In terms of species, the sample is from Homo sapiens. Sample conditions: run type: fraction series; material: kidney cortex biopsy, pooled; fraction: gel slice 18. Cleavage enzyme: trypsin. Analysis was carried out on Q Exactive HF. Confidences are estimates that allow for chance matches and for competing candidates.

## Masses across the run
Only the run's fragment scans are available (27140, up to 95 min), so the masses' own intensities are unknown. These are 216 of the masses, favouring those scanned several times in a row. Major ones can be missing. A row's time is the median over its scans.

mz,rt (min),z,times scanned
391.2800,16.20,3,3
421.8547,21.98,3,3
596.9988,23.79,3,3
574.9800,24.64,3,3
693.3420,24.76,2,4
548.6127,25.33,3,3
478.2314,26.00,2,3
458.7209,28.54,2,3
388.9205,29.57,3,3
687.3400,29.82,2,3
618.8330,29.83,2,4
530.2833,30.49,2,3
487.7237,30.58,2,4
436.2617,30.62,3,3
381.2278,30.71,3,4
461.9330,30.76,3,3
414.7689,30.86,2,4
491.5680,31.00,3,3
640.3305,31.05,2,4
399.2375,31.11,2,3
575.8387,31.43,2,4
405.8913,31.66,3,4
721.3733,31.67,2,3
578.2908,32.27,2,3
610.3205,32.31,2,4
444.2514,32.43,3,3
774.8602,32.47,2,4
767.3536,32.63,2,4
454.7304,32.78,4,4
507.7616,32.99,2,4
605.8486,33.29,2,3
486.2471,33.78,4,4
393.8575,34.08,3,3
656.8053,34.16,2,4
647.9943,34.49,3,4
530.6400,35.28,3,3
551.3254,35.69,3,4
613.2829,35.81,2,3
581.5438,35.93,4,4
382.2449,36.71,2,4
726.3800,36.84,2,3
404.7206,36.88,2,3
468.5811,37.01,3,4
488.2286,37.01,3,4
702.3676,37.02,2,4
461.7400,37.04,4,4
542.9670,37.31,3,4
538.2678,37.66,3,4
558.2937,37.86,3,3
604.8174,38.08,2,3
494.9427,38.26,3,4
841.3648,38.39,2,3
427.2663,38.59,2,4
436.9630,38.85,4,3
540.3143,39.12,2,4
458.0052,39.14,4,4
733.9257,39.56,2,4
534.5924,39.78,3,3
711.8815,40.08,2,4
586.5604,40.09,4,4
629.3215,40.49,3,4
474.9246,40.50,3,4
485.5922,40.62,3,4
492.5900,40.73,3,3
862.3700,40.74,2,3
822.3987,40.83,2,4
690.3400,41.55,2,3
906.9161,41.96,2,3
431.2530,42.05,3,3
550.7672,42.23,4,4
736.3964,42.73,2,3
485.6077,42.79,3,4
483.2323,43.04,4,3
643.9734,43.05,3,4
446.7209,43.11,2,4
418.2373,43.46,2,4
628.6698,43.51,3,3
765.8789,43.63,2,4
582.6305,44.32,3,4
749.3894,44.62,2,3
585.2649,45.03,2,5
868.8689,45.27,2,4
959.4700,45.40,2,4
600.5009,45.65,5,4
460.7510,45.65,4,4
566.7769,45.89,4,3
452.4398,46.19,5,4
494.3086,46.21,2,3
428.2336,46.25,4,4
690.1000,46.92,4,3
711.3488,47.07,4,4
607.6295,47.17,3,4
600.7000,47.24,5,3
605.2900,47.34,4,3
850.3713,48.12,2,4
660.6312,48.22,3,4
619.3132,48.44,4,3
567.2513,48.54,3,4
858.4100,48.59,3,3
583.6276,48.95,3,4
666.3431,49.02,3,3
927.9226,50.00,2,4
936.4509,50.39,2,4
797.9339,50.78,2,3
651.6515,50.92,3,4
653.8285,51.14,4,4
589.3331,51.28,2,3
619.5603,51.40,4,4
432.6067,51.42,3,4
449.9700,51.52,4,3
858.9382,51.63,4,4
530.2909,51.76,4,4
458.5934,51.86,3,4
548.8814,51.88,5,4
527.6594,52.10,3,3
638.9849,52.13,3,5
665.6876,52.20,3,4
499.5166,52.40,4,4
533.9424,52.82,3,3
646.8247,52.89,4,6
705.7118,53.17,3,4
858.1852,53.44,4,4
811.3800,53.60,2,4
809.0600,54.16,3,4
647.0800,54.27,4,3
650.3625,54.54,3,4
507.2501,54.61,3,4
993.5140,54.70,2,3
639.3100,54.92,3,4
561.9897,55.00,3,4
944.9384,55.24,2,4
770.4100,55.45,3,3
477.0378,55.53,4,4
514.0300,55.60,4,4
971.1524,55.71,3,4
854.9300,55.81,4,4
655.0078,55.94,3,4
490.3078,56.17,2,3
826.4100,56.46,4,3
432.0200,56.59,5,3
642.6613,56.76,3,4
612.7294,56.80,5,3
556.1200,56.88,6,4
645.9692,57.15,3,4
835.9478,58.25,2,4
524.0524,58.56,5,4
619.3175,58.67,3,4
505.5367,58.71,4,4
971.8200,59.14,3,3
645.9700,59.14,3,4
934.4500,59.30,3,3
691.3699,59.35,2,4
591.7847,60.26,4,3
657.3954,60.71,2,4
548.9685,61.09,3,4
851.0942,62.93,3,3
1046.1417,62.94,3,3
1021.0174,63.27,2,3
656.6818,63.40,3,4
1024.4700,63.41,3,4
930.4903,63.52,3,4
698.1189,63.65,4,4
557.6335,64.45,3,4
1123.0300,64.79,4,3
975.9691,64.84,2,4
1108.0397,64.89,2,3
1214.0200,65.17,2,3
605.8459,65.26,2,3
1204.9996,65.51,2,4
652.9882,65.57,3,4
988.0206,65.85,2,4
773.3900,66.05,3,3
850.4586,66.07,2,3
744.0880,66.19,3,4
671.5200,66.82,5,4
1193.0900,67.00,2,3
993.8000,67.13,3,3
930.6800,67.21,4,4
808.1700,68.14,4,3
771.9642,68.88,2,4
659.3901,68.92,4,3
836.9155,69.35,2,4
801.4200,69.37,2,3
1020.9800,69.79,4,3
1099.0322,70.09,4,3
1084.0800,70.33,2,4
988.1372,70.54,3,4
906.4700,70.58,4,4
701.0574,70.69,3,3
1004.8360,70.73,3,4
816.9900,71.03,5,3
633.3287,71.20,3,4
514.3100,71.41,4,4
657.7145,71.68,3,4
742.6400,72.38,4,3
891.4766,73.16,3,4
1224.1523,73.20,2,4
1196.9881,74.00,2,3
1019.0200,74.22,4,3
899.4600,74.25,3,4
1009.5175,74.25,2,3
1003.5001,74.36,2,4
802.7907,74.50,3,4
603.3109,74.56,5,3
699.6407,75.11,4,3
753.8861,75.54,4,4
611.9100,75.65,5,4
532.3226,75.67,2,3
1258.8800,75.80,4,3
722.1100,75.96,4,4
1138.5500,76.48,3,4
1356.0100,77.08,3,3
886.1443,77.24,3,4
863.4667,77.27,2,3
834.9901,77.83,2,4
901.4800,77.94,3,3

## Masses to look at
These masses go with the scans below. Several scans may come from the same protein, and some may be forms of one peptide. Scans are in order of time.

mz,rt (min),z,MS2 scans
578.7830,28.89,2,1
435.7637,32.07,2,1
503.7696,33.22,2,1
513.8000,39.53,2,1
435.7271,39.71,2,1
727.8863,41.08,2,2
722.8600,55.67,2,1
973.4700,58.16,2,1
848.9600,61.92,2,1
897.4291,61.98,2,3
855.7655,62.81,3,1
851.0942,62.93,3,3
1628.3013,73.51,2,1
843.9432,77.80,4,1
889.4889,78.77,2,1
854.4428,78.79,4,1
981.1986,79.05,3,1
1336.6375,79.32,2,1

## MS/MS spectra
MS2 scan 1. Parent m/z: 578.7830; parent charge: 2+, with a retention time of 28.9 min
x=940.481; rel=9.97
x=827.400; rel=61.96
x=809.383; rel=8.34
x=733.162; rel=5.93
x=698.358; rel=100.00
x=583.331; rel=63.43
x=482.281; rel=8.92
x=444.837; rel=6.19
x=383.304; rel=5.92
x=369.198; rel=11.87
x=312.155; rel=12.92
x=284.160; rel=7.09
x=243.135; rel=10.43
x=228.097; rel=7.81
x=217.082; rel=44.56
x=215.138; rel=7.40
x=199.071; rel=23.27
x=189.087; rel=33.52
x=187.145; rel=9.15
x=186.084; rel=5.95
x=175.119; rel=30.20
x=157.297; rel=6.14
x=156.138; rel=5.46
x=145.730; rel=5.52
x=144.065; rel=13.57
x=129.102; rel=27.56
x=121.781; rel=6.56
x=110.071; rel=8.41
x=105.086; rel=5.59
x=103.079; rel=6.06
First choice: DTLEN[Deamidated]TIGHR
Conf.: confident
Other contenders: -
Protein: Enoyl-CoA delta isomerase 1, mitochondrial (ECI1, P42126)
Peak identities: y6 = 698.358, y5 = 583.331, y7 = 827.400, b2 = 217.082, a2 = 189.087, y1 = 175.119, b2-H2O = 199.071, b3-H2O = 312.155, y3 = 369.198, internal LE = 243.135, y8 = 940.481, internal TL-CO = 187.145, y4 = 482.281, imm(H) = 110.071, y7-H2O = 809.383, internal TL = 215.138

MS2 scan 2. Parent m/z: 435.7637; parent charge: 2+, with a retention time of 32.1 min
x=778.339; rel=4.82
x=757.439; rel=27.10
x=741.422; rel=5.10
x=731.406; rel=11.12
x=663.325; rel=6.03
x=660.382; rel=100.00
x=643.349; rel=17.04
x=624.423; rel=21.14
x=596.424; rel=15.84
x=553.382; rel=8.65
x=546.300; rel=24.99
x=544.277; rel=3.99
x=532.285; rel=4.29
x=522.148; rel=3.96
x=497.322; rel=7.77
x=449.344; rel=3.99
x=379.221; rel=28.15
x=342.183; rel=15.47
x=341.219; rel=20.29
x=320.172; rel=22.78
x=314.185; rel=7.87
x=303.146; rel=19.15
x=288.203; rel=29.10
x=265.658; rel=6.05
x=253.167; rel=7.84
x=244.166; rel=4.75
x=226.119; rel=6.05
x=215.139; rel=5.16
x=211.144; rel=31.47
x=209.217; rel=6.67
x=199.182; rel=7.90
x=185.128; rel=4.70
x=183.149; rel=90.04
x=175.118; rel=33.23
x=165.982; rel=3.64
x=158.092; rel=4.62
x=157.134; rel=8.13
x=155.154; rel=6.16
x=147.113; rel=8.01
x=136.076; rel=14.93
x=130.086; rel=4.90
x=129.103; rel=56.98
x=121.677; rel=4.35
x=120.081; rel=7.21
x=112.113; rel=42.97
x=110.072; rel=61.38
First choice: none found

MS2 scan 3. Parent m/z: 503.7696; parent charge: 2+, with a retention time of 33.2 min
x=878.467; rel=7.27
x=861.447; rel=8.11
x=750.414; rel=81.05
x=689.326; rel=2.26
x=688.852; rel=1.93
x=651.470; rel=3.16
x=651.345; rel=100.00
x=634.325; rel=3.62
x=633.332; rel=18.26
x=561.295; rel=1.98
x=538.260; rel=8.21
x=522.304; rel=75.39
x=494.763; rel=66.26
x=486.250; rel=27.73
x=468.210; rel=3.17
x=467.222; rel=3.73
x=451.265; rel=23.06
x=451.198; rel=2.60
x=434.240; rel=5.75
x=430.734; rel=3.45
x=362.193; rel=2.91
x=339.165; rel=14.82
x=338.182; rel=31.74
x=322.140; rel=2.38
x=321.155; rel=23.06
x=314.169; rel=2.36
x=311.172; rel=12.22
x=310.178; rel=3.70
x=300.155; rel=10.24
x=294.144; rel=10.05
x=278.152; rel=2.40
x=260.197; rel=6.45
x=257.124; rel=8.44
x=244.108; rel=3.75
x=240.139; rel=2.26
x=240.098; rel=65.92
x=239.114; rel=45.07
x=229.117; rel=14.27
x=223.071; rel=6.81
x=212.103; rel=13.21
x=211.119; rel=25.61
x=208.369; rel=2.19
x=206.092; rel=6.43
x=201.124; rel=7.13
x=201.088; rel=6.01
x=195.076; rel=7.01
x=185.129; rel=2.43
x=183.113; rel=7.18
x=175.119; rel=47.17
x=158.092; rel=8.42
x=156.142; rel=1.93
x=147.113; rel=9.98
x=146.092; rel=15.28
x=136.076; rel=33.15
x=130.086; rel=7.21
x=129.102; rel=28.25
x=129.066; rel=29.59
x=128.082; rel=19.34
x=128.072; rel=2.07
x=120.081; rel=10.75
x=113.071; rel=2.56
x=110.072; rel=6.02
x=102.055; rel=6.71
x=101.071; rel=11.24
First choice: QQVEALYR
Conf.: confident
Other contenders: -
Protein: Small ribosomal subunit protein uS2m (MRPS2, Q9Y399)
Peak identities: y5 = 651.345, y6 = 750.414, y4 = 522.304, parent-H2O++ = 494.763, b2-NH3 = 240.098, y1 = 175.119, b2-H2O = 239.114, imm(Y) = 136.076, y2 = 338.182, y2-NH3 = 321.155, y3 = 451.265, y5-H2O = 633.332, b3-NH3 = 339.165, internal VE = 229.117, a1 = 101.071, internal VEA = 300.155, b2 = 257.124, y1-NH3 = 158.092, b5-H2O = 538.260, y7-NH3 = 861.447, y7 = 878.467, internal VE-CO = 201.124, imm(E) = 102.055, internal EA = 201.088, y3-NH3 = 434.240, b4-H2O = 467.222, y5-NH3 = 634.325, y7-H2O++ = 430.734, b4-NH3 = 468.210, internal AL = 185.129, internal EAL = 314.169

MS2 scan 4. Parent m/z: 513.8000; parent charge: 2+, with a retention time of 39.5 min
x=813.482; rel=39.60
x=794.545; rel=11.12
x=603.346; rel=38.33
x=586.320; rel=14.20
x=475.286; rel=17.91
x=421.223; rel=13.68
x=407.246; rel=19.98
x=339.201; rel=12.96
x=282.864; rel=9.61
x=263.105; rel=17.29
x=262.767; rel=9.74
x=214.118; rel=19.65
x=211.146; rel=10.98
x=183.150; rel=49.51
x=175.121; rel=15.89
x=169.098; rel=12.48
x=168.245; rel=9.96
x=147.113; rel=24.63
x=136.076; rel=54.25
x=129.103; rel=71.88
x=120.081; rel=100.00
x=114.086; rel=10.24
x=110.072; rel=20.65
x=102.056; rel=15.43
First choice: no peptide assigned

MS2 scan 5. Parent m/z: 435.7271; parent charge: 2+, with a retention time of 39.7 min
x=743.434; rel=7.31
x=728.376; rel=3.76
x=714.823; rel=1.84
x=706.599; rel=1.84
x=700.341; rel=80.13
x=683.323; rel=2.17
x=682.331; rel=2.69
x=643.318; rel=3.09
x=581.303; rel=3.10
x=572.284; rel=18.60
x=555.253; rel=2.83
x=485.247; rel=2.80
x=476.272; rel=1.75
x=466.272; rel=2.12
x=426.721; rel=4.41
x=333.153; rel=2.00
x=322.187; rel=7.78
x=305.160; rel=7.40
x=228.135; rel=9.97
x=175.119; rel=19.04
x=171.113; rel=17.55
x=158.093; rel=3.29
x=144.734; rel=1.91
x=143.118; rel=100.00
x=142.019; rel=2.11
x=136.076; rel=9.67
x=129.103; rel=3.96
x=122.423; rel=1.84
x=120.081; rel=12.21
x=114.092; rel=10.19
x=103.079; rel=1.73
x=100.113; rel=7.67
First choice: GIGASYFR
Conf.: confident
Other contenders: -
Protein: Solute carrier family 25 member 35 (SLC25A35, Q3KQZ1)
Peak identities: a2 = 143.118, y6 = 700.341, y1 = 175.119, y4 = 572.284, b2 = 171.113, imm(F) = 120.081, b3 = 228.135, imm(Y) = 136.076, y2 = 322.187, y2-NH3 = 305.160, parent-H2O++ = 426.721, y1-NH3 = 158.093, y5 = 643.318, y4-NH3 = 555.253, y3 = 485.247, y6-H2O = 682.331, y6-NH3 = 683.323

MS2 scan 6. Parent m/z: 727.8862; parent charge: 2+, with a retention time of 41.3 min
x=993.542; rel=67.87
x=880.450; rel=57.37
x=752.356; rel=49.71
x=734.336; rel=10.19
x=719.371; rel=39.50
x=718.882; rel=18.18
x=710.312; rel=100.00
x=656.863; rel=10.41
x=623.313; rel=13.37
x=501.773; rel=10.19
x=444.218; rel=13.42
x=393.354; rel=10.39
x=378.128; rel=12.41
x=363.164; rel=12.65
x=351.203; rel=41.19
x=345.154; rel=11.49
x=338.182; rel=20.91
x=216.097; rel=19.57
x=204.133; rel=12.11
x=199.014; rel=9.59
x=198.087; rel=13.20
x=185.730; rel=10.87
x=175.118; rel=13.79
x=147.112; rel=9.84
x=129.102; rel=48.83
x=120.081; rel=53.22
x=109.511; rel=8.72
First choice: QSFVLKEGVEYR
Conf.: confident
Other contenders: -
Protein: Rho GDP-dissociation inhibitor 1 (ARHGDIA, P52565)
Peak identities: y8 = 993.542, y7 = 880.450, imm(F) = 120.081, y6 = 752.356, parent-NH3++ = 719.371, y2 = 338.182, b2 = 216.097, parent-H2O++ = 718.882, y1 = 175.118, y5 = 623.313, b2-H2O = 198.087, b3 = 363.164, b3-H2O = 345.154

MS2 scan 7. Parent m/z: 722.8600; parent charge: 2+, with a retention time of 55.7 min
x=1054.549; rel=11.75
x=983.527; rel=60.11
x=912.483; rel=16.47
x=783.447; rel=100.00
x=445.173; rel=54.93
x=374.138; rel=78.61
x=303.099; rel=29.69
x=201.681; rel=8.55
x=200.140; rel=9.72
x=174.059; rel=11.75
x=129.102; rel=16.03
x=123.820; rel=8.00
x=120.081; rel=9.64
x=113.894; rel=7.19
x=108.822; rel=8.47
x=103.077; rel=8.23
First choice: no reliable match

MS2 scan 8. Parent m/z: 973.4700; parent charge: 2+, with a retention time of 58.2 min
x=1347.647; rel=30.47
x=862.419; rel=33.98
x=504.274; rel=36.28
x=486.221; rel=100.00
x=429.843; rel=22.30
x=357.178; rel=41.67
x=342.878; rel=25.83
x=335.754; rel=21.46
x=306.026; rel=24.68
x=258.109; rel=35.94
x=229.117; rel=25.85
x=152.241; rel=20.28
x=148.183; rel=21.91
First choice: [Formyl]-SIQEIQELDKDDESLR
Conf.: unlikely
Other contenders: -
Protein: Rho GDP-dissociation inhibitor 1 (ARHGDIA, P52565), if the peptide is right
Peak identities: b4 = 486.221, b3 = 357.178, y4 = 504.274, internal QE = 258.109, y7 = 862.419, y11 = 1347.647, b2 = 229.117

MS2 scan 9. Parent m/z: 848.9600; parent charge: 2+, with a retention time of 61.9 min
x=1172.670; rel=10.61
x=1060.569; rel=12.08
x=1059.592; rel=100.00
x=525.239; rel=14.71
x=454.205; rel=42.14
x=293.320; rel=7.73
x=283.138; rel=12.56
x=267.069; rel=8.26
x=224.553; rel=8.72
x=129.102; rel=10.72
First choice: [Delta:H(2)C(2)]-AANNGALPPDLSYIVR
Conf.: possible
Other contenders: -
Protein: Cytochrome c1, heme protein, mitochondrial (CYC1, P08574), if the peptide is right
Peak identities: y9 = 1059.592, b5 = 454.205, b6 = 525.239, b3 = 283.138, y10 = 1172.670

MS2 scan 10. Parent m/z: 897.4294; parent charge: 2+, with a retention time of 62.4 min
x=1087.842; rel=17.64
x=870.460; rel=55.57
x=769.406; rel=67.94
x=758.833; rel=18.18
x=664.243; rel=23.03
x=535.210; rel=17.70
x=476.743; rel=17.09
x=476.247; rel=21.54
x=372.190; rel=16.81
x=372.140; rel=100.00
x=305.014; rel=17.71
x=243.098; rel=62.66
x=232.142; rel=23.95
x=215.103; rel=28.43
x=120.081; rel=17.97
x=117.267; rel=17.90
First choice: [Acetyl]-AEEYEFLTPVEEAPK
Conf.: possible
Other contenders: -
Protein: Rho GDP-dissociation inhibitor 1 (ARHGDIA, P52565), if the peptide is right
Peak identities: b3 = 372.140, y7 = 769.406, b2 = 243.098, y8 = 870.460, a2 = 215.103, b5 = 664.243, imm(F) = 120.081, b4 = 535.210

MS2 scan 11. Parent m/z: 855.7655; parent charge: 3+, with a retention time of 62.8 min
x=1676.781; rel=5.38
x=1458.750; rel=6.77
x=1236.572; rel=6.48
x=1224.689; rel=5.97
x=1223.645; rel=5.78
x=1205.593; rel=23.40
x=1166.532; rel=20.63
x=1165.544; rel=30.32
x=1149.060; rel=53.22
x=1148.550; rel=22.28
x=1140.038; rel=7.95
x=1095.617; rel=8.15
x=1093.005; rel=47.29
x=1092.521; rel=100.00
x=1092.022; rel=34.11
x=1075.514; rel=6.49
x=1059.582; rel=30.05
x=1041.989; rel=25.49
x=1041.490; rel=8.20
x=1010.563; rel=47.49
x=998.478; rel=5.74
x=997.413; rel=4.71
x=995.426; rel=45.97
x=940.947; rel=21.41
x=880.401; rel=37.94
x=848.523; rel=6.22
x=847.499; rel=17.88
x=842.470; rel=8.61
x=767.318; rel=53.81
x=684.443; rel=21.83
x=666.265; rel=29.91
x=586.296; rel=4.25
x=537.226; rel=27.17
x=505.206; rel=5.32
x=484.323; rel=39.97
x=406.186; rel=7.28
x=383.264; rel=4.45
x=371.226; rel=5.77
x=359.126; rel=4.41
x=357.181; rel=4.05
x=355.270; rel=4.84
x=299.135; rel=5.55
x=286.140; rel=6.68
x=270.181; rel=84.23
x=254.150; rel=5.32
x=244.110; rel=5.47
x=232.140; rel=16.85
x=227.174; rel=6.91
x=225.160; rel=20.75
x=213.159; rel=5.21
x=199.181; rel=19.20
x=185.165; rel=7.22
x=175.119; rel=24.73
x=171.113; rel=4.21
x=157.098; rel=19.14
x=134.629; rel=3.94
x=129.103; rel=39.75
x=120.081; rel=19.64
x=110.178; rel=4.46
First choice: GVILTSDRPGVFSAGLDLTEMC[Propionamide]GR
Conf.: probable
Other contenders: -
Protein: Enoyl-CoA delta isomerase 1, mitochondrial (ECI1, P42126)
Peak identities: b3 = 270.181, y6 = 767.318, y21++ M+1 = 1149.060, y8 = 995.426, a2 = 129.103, y7 = 880.401, y20++ = 1092.022, y10 = 1165.544, y5 = 666.265, y4 = 537.226, y1 = 175.119, y21++ = 1148.550, imm(F) = 120.081, internal IL-CO = 199.181, b2 = 157.098, y2 = 232.140, b8 = 842.470, y19++ = 1041.490, b11 = 1095.617, y21-NH3++ = 1140.038, y3 = 406.186, internal VI-CO = 185.165, internal IL = 227.174, internal GLD = 286.140, y11 = 1236.572, b12-H2O = 1224.689, internal PGV = 254.150, internal VI = 213.159, a4 = 355.270, b4 = 383.264, internal GL = 171.113

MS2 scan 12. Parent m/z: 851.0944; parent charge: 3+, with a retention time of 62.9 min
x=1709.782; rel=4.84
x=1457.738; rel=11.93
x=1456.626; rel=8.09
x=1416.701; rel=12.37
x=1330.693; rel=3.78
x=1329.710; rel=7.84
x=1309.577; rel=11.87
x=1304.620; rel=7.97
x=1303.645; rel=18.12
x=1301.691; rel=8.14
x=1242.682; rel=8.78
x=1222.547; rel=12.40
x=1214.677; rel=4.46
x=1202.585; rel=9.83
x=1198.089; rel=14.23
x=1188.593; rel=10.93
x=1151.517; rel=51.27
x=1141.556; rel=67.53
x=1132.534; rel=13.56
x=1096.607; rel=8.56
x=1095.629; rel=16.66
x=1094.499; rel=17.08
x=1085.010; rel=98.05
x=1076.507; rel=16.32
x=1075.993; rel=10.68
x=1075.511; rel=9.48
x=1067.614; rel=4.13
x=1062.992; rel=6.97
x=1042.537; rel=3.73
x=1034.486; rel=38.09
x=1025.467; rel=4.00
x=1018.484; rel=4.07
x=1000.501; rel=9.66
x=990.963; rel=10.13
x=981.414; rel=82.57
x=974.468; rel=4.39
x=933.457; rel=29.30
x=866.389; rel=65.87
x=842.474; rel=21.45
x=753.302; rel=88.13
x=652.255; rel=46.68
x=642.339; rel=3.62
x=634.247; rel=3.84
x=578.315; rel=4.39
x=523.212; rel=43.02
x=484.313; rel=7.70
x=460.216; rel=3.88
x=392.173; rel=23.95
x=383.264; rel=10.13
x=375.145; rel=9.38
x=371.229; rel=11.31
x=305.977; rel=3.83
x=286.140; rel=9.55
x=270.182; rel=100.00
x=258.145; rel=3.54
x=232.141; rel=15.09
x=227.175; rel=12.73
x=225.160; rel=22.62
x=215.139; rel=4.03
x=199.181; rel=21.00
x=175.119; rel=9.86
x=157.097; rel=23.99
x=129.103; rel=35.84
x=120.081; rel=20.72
Compared with scan 11, the neutral mass is about 14.01 Da lighter. The peaks in common include that scan's b2, b3, b4, b8, b11, y1 and y2. Shifted by that mass: that scan's y3 to 392.173, y4 to 523.212, y5 to 652.255, y6 to 753.302, y7 to 866.389.
First choice: GVILTSDRPGVFSAGLDLTEMC[Carbamidomethyl]GR
Conf.: confident
Other contenders: -
Protein: Enoyl-CoA delta isomerase 1, mitochondrial (ECI1, P42126)
Peak identities: b3 = 270.182, y20++ = 1085.010, y6 = 753.302, y8 = 981.414, y21++ = 1141.556, y7 = 866.389, y10 = 1151.517, y5 = 652.255, y4 = 523.212, y19++ = 1034.486, a2 = 129.103, y17++ = 933.457, b2 = 157.097, y3 = 392.173, b8 = 842.474, internal IL-CO = 199.181, imm(F) = 120.081, y9 = 1094.499, b11 = 1095.629, y2 = 232.141, y22++ = 1198.089, y21-H2O++ = 1132.534, internal IL = 227.175, y11 = 1222.547, y12 = 1309.577, y20-H2O++ = 1075.993, b4 = 383.264, y18++ = 990.963, y1 = 175.119, internal GLD = 286.140, y3-NH3 = 375.145, b12 = 1242.682, b13 = 1329.710, b5 = 484.313, y16 = 1709.782, internal LT = 215.139, y19-H2O++ = 1025.467, internal TSDR = 460.216, y5-H2O = 634.247

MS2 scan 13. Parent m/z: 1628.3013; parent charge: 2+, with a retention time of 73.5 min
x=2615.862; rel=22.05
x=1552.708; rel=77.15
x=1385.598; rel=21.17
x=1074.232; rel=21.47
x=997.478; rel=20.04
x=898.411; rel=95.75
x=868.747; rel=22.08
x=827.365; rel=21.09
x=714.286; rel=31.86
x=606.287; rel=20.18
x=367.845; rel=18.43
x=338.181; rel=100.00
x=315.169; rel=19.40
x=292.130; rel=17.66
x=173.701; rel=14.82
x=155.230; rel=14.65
First choice: LYQSNLVLVSAINGAC[Carbamidomethyl]PAGGC[Carbamidomethyl]LVALTC[Carbamidomethyl]DYR
Conf.: possible
Other contenders: -
Protein: Enoyl-CoA delta isomerase 1, mitochondrial (ECI1, P42126), if the peptide is right
Peak identities: y2 = 338.181, y7 = 898.411, y14 = 1552.708, y5 = 714.286, y6 = 827.365, b5 = 606.287, y8 = 997.478, internal YQ = 292.130

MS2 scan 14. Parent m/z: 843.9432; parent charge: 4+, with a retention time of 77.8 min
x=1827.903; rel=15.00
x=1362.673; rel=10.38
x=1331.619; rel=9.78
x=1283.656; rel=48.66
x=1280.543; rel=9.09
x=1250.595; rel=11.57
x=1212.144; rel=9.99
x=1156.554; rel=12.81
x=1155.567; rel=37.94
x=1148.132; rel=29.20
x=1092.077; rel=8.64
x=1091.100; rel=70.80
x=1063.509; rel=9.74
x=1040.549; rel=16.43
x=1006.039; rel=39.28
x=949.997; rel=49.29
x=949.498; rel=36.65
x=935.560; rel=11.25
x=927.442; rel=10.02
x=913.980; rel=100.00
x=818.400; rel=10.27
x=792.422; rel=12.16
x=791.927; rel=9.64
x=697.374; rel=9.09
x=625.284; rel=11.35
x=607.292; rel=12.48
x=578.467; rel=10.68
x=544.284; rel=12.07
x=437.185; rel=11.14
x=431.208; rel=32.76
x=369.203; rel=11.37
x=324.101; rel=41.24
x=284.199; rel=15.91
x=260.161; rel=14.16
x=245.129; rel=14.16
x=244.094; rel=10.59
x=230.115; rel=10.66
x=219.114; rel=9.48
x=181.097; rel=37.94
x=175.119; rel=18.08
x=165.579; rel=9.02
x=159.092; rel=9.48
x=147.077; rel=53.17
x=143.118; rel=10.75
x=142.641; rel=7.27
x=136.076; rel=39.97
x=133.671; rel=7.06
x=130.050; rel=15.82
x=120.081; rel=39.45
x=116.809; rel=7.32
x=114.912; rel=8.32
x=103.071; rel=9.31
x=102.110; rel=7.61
First choice: YC[Carbamidomethyl]IGLNETQLGIIAPFWLKDTLENTIGHR
Conf.: confident
Other contenders: -
Protein: Enoyl-CoA delta isomerase 1, mitochondrial (ECI1, P42126)
Peak identities: y15++ = 913.980, y19++ = 1091.100, y16++ M+1 = 949.997, y11 = 1283.656, b2 = 324.101, imm(Y) = 136.076, imm(F) = 120.081, y17++ = 1006.039, y10 = 1155.567, y16++ = 949.498, internal PFW = 431.208, y1 = 175.119, y9 = 1040.549, internal IGL = 284.199, internal PF = 245.129, b5 = 607.292, y13++ M+1 = 792.422, y3 = 369.203, b3 = 437.185, internal TQ = 230.115, internal NE = 244.094, b12 = 1362.673, y13++ = 791.927, imm(W) = 159.092, y6 = 697.374

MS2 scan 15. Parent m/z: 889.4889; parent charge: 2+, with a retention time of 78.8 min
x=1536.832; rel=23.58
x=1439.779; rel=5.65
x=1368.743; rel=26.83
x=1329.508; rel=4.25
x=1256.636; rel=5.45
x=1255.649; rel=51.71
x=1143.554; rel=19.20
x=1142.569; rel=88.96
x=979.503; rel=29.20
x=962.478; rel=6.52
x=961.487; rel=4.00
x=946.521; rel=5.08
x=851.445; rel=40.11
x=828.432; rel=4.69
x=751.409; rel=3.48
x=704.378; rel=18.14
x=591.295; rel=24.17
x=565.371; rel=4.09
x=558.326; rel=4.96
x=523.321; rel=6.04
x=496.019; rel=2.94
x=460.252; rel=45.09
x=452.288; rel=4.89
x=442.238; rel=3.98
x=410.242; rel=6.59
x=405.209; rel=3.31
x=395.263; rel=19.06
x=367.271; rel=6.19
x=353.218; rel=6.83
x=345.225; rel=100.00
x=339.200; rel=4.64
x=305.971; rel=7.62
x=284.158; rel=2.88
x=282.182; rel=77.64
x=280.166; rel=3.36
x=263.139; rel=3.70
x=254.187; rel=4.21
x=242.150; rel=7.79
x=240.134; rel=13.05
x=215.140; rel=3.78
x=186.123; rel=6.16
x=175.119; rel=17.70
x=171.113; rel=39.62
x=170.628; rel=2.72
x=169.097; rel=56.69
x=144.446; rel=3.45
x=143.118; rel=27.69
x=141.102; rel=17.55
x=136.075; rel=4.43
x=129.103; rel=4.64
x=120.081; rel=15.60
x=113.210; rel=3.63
First choice: GLAPALLYQFLMN[Deamidated]GIR
Conf.: confident
Other contenders: -
Protein: Solute carrier family 25 member 35 (SLC25A35, Q3KQZ1)
Peak identities: y3 = 345.225, y9 = 1142.569, internal LAP = 282.182, internal AP = 169.097, y10 = 1255.649, y4 = 460.252, y7 = 851.445, b2 = 171.113, y8 = 979.503, a2 = 143.118, y11 = 1368.743, y5 = 591.295, y13 = 1536.832, internal PALL = 395.263, y6 = 704.378, y1 = 175.119, internal AP-CO = 141.102, imm(F) = 120.081, internal APA = 240.134, b3 = 242.150, internal LAPA = 353.218, b5 = 410.242, y8-NH3 = 962.478, b6 = 523.321, y12 = 1439.779, internal PALLY = 558.326, b4 = 339.200, imm(Y) = 136.075, y4-H2O = 442.238

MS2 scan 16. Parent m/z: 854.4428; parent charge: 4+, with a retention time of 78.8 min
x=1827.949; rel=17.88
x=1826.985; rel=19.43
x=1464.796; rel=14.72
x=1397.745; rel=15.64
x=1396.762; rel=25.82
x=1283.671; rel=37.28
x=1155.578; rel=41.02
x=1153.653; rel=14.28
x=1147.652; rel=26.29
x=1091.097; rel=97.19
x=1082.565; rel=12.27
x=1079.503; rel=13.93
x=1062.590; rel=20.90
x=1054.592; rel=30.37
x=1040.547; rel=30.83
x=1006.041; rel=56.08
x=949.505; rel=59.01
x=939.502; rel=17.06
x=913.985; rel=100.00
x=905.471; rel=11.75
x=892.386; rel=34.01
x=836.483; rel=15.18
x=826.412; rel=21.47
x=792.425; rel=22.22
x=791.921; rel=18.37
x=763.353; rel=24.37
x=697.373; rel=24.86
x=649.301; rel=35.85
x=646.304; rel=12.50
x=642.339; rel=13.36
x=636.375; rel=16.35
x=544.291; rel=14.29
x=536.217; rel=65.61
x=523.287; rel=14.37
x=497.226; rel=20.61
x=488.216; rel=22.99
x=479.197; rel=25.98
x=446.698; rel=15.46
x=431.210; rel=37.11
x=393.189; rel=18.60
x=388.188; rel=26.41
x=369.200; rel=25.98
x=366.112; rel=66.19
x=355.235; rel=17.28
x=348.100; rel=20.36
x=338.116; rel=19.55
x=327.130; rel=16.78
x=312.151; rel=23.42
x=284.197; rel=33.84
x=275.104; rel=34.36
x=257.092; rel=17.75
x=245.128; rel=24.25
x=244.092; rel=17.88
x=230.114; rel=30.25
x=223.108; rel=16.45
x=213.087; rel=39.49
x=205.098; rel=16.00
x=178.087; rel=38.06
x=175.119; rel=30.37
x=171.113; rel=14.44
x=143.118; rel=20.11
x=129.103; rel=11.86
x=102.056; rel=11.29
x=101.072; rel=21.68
Against scan 14, this peptide measures about 42.00 Da heavier. Recurring here: scan 14's y9, y10, y11, y13++, y15++, y16++, y17++ and y19++. Shifted by that mass: that scan's b5 to 649.301.
First choice: [Acetyl]-YC[Carbamidomethyl]IGLNETQLGIIAPFWLKDTLENTIGHR
Conf.: probable
Other contenders: -
Protein: Enoyl-CoA delta isomerase 1, mitochondrial (ECI1, P42126)
Peak identities: y15++ = 913.985, y19++ = 1091.097, b2 = 366.112, b4 = 536.217, y16++ = 949.505, y17++ = 1006.041, y10 = 1155.578, a1 = 178.087, y11 = 1283.671, internal PFW = 431.210, b5 = 649.301, b7 = 892.386, internal IGL = 284.197, y9 = 1040.547, y1 = 175.119, internal TQ = 230.114, y20++ = 1147.652, y3 = 369.200, b3 = 479.197, y12 = 1396.762, y6 = 697.373, b6 = 763.353, internal PF = 245.128, y13++ M+1 = 792.425, imm(Q) = 101.072, y7 = 826.412, y18++ = 1062.590, b2-H2O = 348.100, internal IG-CO = 143.118, a2 = 338.116, y13++ = 791.921, internal NE = 244.092, internal GIIA = 355.235, y8 = 939.502, internal IG = 171.113, internal PFWL = 544.291, y11++ = 642.339, y15-NH3++ = 905.471, imm(E) = 102.056

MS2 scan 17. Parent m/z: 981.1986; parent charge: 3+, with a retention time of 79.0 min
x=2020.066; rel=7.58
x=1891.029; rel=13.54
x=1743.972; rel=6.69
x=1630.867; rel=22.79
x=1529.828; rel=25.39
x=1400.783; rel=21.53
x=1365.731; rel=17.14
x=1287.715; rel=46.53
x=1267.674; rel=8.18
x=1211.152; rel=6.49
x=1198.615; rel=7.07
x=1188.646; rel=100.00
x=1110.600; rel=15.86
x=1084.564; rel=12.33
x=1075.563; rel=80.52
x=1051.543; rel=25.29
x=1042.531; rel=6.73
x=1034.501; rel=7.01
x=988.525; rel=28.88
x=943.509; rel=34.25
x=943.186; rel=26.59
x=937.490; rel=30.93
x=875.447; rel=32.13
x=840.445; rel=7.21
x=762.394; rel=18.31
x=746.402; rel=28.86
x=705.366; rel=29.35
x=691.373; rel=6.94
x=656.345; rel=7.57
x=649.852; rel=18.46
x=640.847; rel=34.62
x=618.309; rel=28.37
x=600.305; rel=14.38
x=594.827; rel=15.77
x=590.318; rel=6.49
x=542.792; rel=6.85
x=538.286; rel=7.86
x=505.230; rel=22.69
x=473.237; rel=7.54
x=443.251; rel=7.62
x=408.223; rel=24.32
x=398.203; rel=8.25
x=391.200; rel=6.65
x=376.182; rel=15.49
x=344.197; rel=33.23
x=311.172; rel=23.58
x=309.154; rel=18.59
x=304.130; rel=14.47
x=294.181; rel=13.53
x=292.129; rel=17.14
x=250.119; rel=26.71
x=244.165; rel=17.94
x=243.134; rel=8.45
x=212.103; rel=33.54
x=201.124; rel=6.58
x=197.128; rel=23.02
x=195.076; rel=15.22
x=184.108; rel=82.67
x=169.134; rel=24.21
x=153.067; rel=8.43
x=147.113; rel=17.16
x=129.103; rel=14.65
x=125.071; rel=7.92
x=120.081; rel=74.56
First choice: NPPVNSLSLEFLTELVISLEKLENDK
Conf.: confident
Other contenders: -
Protein: Enoyl-CoA delta isomerase 1, mitochondrial (ECI1, P42126)
Peak identities: y10 = 1188.646, a2 = 184.108, y9 = 1075.563, imm(F) = 120.081, y11 = 1287.715, b2 = 212.103, y7 = 875.447, b7-NH3 = 705.366, y8 = 988.525, y6 = 746.402, y5 = 618.309, y25+++ = 943.186, y13 = 1529.828, b10 = 1051.543, b4 = 408.223, internal PV-CO = 169.134, internal PVN = 311.172, internal PV = 197.128, y14 = 1630.867, y4 = 505.230, y12 = 1400.783, b3 = 309.154, y1 = 147.113, b3-NH3 = 292.129, y24++ = 1365.731, y19++ = 1110.600, y10++ = 594.827, y3 = 376.182, b2-NH3 = 195.076, y1-H2O = 129.103, y5-H2O = 600.305, y16 = 1891.029, internal PPV = 294.181, internal LE = 243.134, internal PVNS = 398.203, y22++ = 1267.674, y9++ = 538.286, internal LSLE = 443.251, y17 = 2020.066, b11 = 1198.615, b10-NH3 = 1034.501, y15 = 1743.972, b4-NH3 = 391.200, internal SL = 201.124

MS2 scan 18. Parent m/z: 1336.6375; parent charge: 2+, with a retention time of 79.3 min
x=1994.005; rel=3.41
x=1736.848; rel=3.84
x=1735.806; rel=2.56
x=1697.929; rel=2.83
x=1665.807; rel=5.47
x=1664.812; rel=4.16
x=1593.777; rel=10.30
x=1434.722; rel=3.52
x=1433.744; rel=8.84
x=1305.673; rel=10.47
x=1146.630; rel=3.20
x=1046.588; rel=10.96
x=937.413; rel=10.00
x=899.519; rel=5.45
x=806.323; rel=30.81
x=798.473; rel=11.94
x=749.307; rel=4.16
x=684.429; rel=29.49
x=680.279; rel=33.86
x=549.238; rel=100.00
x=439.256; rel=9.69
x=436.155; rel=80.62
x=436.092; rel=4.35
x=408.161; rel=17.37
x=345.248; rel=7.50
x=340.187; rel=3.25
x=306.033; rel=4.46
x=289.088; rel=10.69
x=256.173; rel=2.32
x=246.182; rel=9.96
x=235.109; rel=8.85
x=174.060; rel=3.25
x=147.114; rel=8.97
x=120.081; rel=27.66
First choice: [Acetyl]-MDFLMSGLAAC[Carbamidomethyl]GAC[Carbamidomethyl]VFTNPLEVVK
Conf.: confident
Other contenders: -
Protein: Solute carrier family 25 member 35 (SLC25A35, Q3KQZ1)
Peak identities: b4 = 549.238, b3 = 436.155, b5 = 680.279, b7-H2O = 806.323, y6 = 684.429, imm(F) = 120.081, a3 = 408.161, y7 = 798.473, y9 = 1046.588, b2 = 289.088, y14 = 1593.777, b8 = 937.413, y2 = 246.182, internal PLEV = 439.256, y1 = 147.114, y13 = 1433.744, y3 = 345.248, y15 M+1 = 1665.807, y8 = 899.519, y15 = 1664.812, b6-H2O = 749.307, b1 = 174.060, internal PLE = 340.187

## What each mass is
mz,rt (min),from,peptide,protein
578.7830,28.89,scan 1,DTLEN[Deamidated]TIGHR,ECI1
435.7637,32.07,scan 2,unknown,-
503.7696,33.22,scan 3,QQVEALYR,MRPS2
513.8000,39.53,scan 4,unknown,-
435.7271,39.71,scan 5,GIGASYFR,SLC25A35
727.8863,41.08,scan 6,QSFVLKEGVEYR,ARHGDIA
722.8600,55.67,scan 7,unknown,-
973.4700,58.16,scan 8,[Formyl]-SIQEIQELDKDDESLR (only a guess),"ARHGDIA, if the peptide is right"
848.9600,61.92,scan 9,[Delta:H(2)C(2)]-AANNGALPPDLSYIVR (only a guess),"CYC1, if the peptide is right"
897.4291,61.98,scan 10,[Acetyl]-AEEYEFLTPVEEAPK (only a guess),"ARHGDIA, if the peptide is right"
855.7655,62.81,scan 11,GVILTSDRPGVFSAGLDLTEMC[Propionamide]GR,ECI1
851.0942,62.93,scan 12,GVILTSDRPGVFSAGLDLTEMC[Carbamidomethyl]GR,ECI1
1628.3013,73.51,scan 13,LYQSNLVLVSAINGAC[Carbamidomethyl]PAGGC[Carbamidomethyl]LVALTC[Carbamidomethyl]DYR (uncertain),"ECI1, if the peptide is right"
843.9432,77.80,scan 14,YC[Carbamidomethyl]IGLNETQLGIIAPFWLKDTLENTIGHR,ECI1
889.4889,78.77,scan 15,GLAPALLYQFLMN[Deamidated]GIR,SLC25A35
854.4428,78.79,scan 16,[Acetyl]-YC[Carbamidomethyl]IGLNETQLGIIAPFWLKDTLENTIGHR,ECI1
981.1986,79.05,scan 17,NPPVNSLSLEFLTELVISLEKLENDK,ECI1
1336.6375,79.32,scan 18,[Acetyl]-MDFLMSGLAAC[Carbamidomethyl]GAC[Carbamidomethyl]VFTNPLEVVK,SLC25A35

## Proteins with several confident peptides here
- Scans 1, 11, 12, 14, 16 and 17: 4 peptides of Enoyl-CoA delta isomerase 1, mitochondrial (ECI1, P42126). These scans cover residues 64-89, 93-116 and 172-200 of its 302 residues. Scan 13 may belong here too.
- Scans 5, 15 and 18: 3 peptides of Solute carrier family 25 member 35 (SLC25A35, Q3KQZ1). These scans cover residues 1-24, 65-80 and 269-276 of its 300 residues.